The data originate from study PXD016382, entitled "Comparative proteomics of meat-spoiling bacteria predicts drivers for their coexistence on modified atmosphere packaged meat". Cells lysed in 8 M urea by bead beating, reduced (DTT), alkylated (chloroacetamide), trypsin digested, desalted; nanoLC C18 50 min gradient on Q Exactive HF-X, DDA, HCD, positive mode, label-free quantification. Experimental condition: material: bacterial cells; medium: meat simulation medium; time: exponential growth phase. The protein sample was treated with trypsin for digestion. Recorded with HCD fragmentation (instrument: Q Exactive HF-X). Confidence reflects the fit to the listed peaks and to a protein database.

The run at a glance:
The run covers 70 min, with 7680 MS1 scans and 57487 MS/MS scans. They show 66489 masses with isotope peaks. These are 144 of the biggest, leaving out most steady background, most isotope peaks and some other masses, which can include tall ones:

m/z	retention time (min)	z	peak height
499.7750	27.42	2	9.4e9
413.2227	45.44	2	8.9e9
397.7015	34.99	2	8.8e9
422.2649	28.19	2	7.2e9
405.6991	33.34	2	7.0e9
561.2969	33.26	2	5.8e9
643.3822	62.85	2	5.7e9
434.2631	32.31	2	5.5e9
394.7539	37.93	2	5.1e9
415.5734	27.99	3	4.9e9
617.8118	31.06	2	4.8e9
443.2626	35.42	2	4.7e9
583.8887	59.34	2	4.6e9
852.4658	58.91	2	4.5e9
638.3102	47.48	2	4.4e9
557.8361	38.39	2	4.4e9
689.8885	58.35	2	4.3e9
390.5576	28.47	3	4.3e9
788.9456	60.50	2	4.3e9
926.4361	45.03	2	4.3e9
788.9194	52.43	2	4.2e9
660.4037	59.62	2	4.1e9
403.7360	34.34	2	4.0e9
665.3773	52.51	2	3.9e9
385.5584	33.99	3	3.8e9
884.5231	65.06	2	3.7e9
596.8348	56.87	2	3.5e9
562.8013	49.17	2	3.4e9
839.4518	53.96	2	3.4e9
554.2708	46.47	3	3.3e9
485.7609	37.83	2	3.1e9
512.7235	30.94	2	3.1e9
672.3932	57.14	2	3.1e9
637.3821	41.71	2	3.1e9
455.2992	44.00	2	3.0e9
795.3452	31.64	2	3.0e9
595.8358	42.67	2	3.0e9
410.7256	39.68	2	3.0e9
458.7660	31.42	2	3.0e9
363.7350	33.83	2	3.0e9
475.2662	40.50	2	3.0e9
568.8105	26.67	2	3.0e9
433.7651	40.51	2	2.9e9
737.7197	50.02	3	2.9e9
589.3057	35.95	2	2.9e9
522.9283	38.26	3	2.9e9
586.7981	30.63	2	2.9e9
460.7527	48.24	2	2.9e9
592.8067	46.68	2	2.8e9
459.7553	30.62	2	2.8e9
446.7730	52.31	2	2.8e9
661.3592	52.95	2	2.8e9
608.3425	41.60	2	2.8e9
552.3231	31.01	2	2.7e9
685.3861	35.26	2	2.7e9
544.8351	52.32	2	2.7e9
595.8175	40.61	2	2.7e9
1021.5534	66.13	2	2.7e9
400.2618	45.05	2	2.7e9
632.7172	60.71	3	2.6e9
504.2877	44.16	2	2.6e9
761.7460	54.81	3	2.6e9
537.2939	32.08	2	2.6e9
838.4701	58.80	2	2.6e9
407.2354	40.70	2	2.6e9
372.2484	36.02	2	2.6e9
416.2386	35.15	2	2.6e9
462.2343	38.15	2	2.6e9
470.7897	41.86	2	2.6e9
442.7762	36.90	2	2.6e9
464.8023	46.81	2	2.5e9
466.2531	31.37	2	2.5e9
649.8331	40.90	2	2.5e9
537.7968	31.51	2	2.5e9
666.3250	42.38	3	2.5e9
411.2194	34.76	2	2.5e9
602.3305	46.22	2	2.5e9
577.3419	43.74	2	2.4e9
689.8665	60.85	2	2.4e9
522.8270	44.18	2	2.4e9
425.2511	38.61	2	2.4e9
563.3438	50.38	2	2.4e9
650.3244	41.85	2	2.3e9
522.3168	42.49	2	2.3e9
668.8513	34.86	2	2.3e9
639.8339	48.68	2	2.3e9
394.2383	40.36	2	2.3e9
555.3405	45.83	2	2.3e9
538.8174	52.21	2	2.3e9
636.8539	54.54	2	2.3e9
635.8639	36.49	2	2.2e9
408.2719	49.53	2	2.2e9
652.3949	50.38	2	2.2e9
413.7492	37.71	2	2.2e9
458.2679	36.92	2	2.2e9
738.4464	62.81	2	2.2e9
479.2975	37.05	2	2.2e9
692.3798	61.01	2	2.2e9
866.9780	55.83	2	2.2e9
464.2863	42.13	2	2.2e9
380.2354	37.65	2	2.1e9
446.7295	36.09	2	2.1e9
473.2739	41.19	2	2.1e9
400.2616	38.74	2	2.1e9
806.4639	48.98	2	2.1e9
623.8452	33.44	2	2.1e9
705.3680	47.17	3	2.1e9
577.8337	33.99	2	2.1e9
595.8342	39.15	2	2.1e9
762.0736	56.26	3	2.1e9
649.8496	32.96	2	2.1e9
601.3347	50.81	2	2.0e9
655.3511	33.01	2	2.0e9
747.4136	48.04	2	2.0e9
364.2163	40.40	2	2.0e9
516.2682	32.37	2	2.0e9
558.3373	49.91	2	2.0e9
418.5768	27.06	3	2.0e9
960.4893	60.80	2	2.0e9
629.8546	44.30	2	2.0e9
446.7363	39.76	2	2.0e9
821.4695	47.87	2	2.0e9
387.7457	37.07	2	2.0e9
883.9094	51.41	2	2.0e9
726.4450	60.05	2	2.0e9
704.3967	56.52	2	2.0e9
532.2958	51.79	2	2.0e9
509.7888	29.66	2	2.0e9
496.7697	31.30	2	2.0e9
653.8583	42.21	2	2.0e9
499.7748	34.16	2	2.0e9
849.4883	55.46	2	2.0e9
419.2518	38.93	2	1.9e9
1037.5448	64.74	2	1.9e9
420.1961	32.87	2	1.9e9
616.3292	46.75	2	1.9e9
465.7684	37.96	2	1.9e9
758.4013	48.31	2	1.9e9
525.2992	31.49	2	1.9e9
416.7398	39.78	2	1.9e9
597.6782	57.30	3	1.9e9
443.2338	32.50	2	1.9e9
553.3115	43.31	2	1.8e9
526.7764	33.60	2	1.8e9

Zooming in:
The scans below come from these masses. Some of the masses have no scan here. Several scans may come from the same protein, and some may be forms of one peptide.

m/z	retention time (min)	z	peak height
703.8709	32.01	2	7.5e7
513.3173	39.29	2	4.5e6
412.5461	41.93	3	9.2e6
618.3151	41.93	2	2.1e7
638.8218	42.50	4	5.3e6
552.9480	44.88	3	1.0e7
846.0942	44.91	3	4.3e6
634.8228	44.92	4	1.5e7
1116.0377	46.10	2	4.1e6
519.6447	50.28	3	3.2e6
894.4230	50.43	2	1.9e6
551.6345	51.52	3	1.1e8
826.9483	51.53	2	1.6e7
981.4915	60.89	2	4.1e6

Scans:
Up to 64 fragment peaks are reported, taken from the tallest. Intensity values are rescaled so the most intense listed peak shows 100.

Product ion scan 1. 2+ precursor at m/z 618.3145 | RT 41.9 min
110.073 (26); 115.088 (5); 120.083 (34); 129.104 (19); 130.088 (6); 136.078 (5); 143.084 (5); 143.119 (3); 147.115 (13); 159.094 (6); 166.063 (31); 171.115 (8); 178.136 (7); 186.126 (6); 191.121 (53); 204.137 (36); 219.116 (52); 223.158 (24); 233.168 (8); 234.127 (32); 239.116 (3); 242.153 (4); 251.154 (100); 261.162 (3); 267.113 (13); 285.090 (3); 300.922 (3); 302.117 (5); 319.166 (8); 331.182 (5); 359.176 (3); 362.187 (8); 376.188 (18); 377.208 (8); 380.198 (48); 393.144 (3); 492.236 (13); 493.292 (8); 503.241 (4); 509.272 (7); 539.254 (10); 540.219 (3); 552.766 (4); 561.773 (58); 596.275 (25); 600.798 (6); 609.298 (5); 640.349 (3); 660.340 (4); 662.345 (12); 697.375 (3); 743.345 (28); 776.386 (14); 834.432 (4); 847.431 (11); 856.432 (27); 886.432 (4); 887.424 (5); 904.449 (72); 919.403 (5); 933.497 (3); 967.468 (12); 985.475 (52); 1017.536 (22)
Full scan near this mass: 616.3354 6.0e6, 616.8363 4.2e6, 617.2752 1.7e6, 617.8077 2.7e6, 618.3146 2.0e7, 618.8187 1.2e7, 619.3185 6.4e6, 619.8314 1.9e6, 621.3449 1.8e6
Fragment ions: 110.07 is immonium H; 120.08 is immonium F; 129.10 is y1-H2O; 130.09 is y1-NH3; 136.08 is immonium Y; 147.12 is y1; 186.13 is y2-H2O; 204.14 is y2; 223.16 is a2; 233.17 is int. LF-CO; 239.12 is int. HE-CO; 251.15 is b2; 261.16 is int. LF; 267.11 is int. HE; 319.17 is y3; 362.19 is b3-H2O; 376.19 is y4; 380.20 is b3; 393.14 is int. GYGD; 539.25 is y5; 552.77 is y10-H2O(2+); 561.77 is y10(2+); 596.28 is y6; 640.35 is b5; 697.38 is b6; 743.35 is y7; 856.43 is y8; 967.47 is y9-H2O; 985.48 is y9
Rank 1: LHELFGYGDGK
Confidence: very strong
From: Mannose-6-phosphate isomerase (manA, A0A1D2LZA3)

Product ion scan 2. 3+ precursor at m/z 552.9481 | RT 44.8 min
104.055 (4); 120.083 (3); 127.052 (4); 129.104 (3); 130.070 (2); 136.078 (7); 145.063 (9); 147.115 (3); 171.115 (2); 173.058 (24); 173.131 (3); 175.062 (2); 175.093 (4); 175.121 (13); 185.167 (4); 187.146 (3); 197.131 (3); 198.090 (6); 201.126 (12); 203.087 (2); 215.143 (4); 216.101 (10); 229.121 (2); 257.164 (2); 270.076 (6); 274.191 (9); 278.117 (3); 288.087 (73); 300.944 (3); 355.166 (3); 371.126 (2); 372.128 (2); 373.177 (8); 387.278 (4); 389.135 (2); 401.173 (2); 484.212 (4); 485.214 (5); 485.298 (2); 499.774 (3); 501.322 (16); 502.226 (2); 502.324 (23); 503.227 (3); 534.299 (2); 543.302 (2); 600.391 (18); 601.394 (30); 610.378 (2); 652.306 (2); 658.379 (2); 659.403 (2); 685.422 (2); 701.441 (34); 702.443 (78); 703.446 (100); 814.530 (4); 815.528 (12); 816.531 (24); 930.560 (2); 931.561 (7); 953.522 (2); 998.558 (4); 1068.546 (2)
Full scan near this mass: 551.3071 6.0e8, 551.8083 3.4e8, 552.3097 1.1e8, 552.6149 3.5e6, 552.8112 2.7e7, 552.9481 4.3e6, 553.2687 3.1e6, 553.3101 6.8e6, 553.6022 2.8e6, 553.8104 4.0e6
Fragment ions: none
Rank 1: no reliable match

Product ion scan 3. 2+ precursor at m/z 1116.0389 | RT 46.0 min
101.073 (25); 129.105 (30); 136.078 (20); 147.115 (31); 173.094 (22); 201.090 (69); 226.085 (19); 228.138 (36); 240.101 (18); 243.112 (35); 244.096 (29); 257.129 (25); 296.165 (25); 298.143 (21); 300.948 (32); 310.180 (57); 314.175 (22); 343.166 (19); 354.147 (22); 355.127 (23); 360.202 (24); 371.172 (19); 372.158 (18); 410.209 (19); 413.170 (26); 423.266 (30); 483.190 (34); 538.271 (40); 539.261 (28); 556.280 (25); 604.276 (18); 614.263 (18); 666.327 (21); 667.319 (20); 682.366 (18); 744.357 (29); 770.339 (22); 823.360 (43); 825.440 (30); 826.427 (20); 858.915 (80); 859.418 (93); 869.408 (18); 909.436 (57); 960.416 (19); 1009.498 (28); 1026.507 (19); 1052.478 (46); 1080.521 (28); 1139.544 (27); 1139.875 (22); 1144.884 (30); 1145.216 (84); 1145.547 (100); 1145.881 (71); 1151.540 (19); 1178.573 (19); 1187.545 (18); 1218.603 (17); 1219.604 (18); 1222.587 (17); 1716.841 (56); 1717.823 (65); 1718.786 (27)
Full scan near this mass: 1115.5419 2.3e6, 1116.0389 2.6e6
Fragment ions: none
Rank 1: unknown

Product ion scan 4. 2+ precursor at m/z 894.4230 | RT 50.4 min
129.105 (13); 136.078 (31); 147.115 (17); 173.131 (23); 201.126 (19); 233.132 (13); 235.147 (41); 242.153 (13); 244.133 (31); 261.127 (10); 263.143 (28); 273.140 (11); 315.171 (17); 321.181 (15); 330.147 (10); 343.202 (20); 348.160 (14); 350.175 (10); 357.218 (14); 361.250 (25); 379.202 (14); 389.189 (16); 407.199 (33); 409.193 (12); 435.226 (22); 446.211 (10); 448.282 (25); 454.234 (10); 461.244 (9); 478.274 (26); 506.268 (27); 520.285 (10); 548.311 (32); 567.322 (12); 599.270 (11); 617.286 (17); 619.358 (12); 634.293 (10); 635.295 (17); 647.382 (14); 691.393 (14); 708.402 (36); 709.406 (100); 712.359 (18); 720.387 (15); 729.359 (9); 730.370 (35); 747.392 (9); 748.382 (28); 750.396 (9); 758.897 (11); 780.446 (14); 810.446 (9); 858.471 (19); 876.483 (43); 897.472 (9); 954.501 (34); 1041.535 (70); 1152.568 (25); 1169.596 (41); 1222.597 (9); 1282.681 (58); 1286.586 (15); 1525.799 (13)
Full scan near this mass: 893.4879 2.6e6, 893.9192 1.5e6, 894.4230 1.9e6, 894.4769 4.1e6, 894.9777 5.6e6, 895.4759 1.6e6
Fragment ions: 136.08 is immonium Y; 173.13 is a2; 201.13 is b2; 315.17 is b3; 409.19 is y3; 750.40 is y6; 1286.59 is y11
Rank 1: SLNWGNDSYELVM(ox)SR selected as M+1
Confidence: weak
From: Transcriptional repressor (yerC, A0A1D2LXI4), if the peptide is right

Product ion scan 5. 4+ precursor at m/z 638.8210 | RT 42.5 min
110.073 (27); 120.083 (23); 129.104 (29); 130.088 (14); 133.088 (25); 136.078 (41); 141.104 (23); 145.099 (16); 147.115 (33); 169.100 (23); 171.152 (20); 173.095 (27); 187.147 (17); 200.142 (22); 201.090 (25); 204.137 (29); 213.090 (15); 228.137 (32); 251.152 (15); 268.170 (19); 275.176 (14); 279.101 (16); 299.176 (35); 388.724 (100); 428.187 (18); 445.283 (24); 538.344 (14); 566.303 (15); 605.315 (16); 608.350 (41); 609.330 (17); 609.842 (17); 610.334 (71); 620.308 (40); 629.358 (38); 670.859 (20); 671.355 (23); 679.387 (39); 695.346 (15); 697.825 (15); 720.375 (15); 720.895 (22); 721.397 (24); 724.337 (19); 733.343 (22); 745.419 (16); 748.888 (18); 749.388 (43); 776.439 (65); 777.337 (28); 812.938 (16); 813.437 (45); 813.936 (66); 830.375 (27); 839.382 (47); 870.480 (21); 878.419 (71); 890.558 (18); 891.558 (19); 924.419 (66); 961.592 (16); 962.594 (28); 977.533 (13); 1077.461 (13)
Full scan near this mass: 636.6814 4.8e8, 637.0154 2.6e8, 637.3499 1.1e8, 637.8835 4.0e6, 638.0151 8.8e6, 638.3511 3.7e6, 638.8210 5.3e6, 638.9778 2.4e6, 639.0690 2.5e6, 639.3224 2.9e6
Fragment ions: 110.07 is immonium H; 120.08 is immonium F; 129.10 is y1-H2O; 130.09 is y1-NH3; 136.08 is immonium Y; 147.12 is y1; 204.14 is y2; 268.17 is int. VPA; 275.18 is y3; 299.18 is int. GLAG; 388.72 is y8(2+); 445.28 is y5; 608.35 is y6; 679.39 is y7; 697.83 is b13(2+); 724.34 is b14-H2O(2+); 733.34 is b14(2+); 776.44 is y8; 830.38 is b16-H2O(2+); 839.38 is b16(2+)
Rank 1: EFVGHGVGPTM(ox)HEAPDVPAYGLAGK
Confidence: strong
From: Methionine aminopeptidase (map, A0A1D2LYX7)

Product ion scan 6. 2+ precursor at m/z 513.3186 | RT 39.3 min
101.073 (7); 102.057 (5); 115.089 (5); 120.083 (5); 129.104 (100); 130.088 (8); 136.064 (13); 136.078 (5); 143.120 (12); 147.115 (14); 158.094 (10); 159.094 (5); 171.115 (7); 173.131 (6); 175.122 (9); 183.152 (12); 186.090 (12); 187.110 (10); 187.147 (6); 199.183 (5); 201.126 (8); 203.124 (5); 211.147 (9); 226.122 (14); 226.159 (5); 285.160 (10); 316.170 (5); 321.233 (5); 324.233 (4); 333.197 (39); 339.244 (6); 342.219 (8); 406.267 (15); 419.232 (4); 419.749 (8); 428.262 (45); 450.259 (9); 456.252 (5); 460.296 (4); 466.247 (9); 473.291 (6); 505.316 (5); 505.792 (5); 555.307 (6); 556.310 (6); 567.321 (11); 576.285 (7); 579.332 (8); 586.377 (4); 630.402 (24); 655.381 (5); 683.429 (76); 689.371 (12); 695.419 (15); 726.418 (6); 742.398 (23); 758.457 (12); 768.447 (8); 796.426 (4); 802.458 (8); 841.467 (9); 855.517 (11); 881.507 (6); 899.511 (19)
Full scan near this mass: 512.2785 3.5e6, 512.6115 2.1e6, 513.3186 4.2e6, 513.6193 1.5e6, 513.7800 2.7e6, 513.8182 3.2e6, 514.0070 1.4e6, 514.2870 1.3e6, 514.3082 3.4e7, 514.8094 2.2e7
Fragment ions: 101.07 is immonium Q; 143.12 is a2; 158.09 is y1-NH3; 171.12 is b2; 175.12 is y1; 419.75 is y8-NH3(2+); 428.26 is y8(2+); 460.30 is y4; 630.40 is y6; 758.46 is y7; 855.52 is y8
Rank 1: VAPQGLSVVR
Confidence: very strong
From: Methionine aminopeptidase (map, A0A1D2LYX7)

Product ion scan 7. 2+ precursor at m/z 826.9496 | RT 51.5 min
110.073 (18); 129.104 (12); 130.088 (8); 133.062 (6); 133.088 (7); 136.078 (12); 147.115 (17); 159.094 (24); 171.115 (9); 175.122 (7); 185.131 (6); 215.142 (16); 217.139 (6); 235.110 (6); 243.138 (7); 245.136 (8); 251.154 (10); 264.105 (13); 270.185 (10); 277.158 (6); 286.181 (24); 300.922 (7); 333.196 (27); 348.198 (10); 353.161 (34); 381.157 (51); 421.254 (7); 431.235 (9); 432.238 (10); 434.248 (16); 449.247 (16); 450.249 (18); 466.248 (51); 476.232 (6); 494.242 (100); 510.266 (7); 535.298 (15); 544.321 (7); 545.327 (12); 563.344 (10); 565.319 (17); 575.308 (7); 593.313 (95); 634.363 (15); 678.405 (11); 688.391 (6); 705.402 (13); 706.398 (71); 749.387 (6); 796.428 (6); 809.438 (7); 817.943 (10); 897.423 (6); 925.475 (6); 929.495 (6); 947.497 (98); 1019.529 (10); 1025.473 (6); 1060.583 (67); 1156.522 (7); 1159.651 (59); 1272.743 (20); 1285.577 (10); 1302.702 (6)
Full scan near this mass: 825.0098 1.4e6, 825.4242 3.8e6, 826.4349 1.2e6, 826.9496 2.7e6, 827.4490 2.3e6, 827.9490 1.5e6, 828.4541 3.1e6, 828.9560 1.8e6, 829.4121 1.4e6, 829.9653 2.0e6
Fragment ions: 110.07 is immonium H; 129.10 is y1-H2O; 130.09 is y1-NH3; 147.12 is y1; 159.09 is immonium W; 251.15 is int. HL; 333.20 is y2; 353.16 is a4; 381.16 is b4; 434.25 is y3; 466.25 is a5; 476.23 is b5-H2O; 494.24 is b5; 510.27 is b10(2+); 535.30 is y4; 565.32 is a6; 575.31 is b6-H2O; 593.31 is b6; 634.36 is y5; 678.41 is a7; 688.39 is b7-H2O; 705.40 is y12(2+); 706.40 is b7; 749.39 is y6; 817.94 is p-H2O(2+); 947.50 is y8; 1019.53 is b10; 1060.58 is y9; 1159.65 is y10; 1272.74 is y11
Rank 1: AGDHLVLPTDVTTWK
Confidence: very strong
From: Mannose-6-phosphate isomerase (manA, A0A1D2LZA3)

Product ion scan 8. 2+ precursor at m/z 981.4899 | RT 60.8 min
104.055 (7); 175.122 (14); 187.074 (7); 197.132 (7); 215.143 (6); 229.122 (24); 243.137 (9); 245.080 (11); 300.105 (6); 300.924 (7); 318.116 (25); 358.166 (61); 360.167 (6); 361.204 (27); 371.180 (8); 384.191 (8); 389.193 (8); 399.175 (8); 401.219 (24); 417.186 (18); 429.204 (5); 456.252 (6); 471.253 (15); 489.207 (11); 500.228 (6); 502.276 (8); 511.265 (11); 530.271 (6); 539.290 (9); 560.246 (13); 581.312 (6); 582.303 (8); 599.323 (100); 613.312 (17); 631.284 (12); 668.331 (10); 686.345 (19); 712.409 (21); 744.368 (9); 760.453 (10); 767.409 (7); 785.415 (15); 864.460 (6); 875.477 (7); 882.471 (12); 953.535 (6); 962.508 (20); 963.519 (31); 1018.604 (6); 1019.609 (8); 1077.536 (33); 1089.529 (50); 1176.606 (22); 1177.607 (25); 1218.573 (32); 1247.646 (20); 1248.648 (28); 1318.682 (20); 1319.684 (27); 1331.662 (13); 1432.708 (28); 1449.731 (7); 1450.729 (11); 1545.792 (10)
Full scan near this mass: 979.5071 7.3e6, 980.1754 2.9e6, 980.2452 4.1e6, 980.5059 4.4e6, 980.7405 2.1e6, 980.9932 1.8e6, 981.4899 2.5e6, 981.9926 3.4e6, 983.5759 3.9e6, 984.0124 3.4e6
Fragment ions: 104.06 is immonium M; 175.12 is y1; 187.07 is b2; 300.11 is b3-H2O; 318.12 is b3; 361.20 is y2; 389.19 is a4; 399.18 is b4-H2O; 417.19 is b4; 502.28 is a5; 530.27 is b5; 613.31 is b6-H2O; 1089.53 is y9; 1218.57 is y10; 1331.66 is y11; 1432.71 is y12; 1545.79 is y13
Rank 1: EGMVITIEPMINTGDWR
Confidence: very strong
From: Methionine aminopeptidase (map, A0A1D2LYX7)

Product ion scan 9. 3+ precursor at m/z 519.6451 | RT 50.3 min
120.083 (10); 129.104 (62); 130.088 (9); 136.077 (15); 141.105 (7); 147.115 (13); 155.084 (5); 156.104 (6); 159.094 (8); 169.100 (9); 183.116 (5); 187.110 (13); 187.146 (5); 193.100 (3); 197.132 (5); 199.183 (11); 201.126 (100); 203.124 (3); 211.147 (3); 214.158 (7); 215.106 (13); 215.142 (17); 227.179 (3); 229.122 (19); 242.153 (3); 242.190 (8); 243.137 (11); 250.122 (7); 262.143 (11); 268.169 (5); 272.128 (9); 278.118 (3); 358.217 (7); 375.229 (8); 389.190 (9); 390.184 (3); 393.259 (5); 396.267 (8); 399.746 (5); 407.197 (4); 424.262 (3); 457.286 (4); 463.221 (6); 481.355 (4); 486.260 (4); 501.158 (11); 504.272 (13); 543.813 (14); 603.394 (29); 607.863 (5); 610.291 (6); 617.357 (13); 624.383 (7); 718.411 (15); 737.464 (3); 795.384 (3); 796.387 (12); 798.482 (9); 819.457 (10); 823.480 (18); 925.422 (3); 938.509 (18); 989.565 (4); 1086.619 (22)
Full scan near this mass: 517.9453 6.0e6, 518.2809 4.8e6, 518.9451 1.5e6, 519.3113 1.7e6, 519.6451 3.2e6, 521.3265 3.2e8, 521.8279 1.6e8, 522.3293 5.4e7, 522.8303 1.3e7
Fragment ions: 129.10 is y1-H2O; 130.09 is y1-NH3; 147.12 is y1; 201.13 is a2; 229.12 is b2; 262.14 is y2; 268.17 is int. PGI; 375.23 is y3; 396.27 is int. IKPG; 486.26 is y4-H2O; 504.27 is y4; 543.81 is y10(2+); 607.86 is y11(2+); 617.36 is y5; 624.38 is b6; 718.41 is y6; 737.46 is b7; 819.46 is y7; 989.57 is y9; 1086.62 is y10
Rank 1: DIIKPGITTLEIDK selected as M+1
Confidence: very strong
From: Methionine aminopeptidase (map, A0A1D2LYX7)

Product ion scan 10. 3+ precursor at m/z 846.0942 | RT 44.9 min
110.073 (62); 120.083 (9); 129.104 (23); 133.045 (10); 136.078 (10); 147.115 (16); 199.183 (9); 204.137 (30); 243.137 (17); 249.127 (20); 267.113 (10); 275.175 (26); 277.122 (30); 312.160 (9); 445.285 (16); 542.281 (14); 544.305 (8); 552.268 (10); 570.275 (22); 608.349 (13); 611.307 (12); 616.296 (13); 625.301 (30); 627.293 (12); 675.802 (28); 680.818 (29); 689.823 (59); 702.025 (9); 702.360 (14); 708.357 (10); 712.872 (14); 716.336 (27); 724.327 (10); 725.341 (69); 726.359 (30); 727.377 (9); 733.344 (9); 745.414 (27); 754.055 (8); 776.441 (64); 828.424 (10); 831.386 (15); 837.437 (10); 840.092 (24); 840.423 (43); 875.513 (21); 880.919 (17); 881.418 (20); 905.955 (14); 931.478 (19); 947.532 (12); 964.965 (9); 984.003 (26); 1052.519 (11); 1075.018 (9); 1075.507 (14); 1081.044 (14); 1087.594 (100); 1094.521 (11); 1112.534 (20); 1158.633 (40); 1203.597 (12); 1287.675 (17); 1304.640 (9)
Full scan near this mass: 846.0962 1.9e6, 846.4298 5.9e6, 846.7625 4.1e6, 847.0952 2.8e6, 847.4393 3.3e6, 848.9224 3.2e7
Compared with scan 5, this peptide measures about 15.99 Da lighter. Shared peaks include scan 5's y1, y2, y3, y5, y6 and y8. Shifted by that mass, divided by the ion's charge: that scan's b13(2+) to 689.82, b14(2+) to 725.34, b16(2+) to 831.39.
Fragment ions: 110.07 is immonium H; 120.08 is immonium F; 129.10 is y1-H2O; 136.08 is immonium Y; 147.12 is y1; 204.14 is y2; 249.13 is a2; 267.11 is int. HE; 275.18 is y3; 277.12 is b2; 312.16 is int. PDV; 445.29 is y5; 542.28 is a5; 544.31 is y11(2+); 552.27 is b5-H2O; 570.28 is b5; 608.35 is y6; 616.30 is b12-H2O(2+); 625.30 is b12(2+); 627.29 is b6; 680.82 is b13-H2O(2+); 689.82 is b13(2+); 708.36 is b7-H2O; 712.87 is y14(2+); 716.34 is b14-H2O(2+); 725.34 is b14(2+); 754.06 is y23(3+); 776.44 is y8; 831.39 is b16(2+); 840.09 is p-H2O(3+); 840.42 is p-NH3(3+); 875.51 is y9; 880.92 is b17(2+); 881.42 is b17(2+) M+1; 905.96 is y18(2+); 964.97 is b19(2+); 984.00 is y20(2+); 1075.02 is b21(2+); 1081.04 is y22(2+); 1087.59 is y11; 1094.52 is b11-H2O; 1112.53 is b11; 1158.63 is y12; 1287.68 is y13
Rank 1: EFVGHGVGPTMHEAPDVPAYGLAGK
Confidence: very strong
From: Methionine aminopeptidase (map, A0A1D2LYX7)

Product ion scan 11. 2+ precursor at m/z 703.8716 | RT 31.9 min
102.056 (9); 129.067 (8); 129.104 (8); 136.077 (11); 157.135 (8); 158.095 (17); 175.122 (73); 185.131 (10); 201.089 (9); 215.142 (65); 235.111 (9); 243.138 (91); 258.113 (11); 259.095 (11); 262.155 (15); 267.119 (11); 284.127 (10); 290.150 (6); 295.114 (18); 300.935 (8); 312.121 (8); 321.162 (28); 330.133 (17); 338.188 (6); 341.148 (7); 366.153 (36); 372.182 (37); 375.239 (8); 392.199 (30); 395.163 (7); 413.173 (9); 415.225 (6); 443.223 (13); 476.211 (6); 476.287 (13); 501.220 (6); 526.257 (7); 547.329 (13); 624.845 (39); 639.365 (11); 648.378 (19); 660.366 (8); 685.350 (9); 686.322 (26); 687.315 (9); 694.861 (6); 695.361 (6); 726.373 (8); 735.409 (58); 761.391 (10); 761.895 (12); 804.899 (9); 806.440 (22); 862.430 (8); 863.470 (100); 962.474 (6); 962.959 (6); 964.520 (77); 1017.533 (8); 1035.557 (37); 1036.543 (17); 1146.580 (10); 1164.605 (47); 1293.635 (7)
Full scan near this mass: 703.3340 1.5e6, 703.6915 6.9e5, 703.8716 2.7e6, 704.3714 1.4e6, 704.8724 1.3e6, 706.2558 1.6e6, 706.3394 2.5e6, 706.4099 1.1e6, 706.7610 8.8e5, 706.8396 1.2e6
Fragment ions: 102.06 is immonium E; 129.07 is int. GA; 158.10 is y1-NH3; 175.12 is y1; 201.09 is int. EA; 215.14 is a2; 243.14 is b2; 259.10 is int. EE; 262.16 is y2; 312.12 is int. EEA-H2O; 330.13 is int. EEA; 372.18 is b3; 375.24 is y3; 415.23 is a4; 443.22 is b4; 476.29 is y4; 526.26 is b5-H2O; 547.33 is y5; 648.38 is y6; 694.86 is p-H2O(2+); 695.36 is p-NH3(2+); 735.41 is y7; 806.44 is y8; 863.47 is y9; 964.52 is y10; 1035.56 is y11; 1146.58 is y12-H2O; 1164.61 is y12; 1293.64 is y13
Rank 1: IEEATGASTATISR
Confidence: very strong
From: Transcriptional repressor (yerC, A0A1D2LXI4)

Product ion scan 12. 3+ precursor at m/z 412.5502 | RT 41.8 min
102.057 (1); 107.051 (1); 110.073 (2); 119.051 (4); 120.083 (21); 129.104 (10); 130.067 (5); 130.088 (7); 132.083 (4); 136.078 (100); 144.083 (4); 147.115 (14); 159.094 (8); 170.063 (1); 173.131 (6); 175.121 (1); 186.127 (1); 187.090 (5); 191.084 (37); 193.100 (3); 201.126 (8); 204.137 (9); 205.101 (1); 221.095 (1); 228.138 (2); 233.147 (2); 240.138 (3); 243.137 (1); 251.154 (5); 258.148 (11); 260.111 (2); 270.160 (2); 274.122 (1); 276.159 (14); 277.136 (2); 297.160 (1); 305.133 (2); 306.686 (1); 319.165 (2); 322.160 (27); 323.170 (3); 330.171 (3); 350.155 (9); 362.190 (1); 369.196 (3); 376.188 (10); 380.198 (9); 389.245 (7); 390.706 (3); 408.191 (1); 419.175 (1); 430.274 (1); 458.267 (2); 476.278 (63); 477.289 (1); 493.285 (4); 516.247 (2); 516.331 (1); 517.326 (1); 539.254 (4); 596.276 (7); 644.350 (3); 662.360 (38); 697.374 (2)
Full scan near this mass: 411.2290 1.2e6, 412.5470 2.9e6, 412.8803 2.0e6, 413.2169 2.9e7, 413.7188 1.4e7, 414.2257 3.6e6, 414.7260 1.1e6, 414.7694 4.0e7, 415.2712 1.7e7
Same neutral mass as scan 1, at another charge and at about the same time. The peaks in common include that scan's b3, b6, y1, y2, y3, y4, y5 and y6.
Fragment ions: 102.06 is immonium E; 110.07 is immonium H; 120.08 is immonium F; 129.10 is y1-H2O; 130.09 is y1-NH3; 136.08 is immonium Y; 147.12 is y1; 186.13 is y2-H2O; 204.14 is y2; 251.15 is b2; 319.17 is y3; 362.19 is b3-H2O; 376.19 is y4; 380.20 is b3; 493.29 is b4; 539.25 is y5; 596.28 is y6; 697.37 is b6
Rank 1: LHELFGYGDGK
Confidence: strong
From: Mannose-6-phosphate isomerase (manA, A0A1D2LZA3)

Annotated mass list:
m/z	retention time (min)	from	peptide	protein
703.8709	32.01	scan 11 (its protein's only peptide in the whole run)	IEEATGASTATISR	yerC (rests on one peptide)
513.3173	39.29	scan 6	VAPQGLSVVR	map
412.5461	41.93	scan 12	LHELFGYGDGK	manA
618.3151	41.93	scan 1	LHELFGYGDGK	manA
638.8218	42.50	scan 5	EFVGHGVGPTM(ox)HEAPDVPAYGLAGK	map
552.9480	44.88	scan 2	unassigned	-
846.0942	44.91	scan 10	EFVGHGVGPTMHEAPDVPAYGLAGK	map
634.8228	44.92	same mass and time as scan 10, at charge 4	EFVGHGVGPTMHEAPDVPAYGLAGK	map
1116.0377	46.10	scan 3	unassigned	-
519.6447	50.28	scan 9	DIIKPGITTLEIDK selected as M+1	map
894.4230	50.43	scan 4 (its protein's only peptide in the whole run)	SLNWGNDSYELVM(ox)SR selected as M+1 (only a guess)	yerC, if the peptide is right (rests on one peptide)
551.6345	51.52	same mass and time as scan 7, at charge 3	AGDHLVLPTDVTTWK	manA
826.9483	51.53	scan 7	AGDHLVLPTDVTTWK	manA
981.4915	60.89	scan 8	EGMVITIEPMINTGDWR	map

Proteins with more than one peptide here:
- Scans 1, 7 and 12: 2 peptides of Mannose-6-phosphate isomerase (manA, A0A1D2LZA3). These scans cover residues 21-31 and 289-303 of its 320 residues.
- Scans 5, 6, 8, 9 and 10: 4 peptides of Methionine aminopeptidase (map, A0A1D2LYX7). These scans cover residues 29-42, 154-188 and 194-210 of its 254 residues.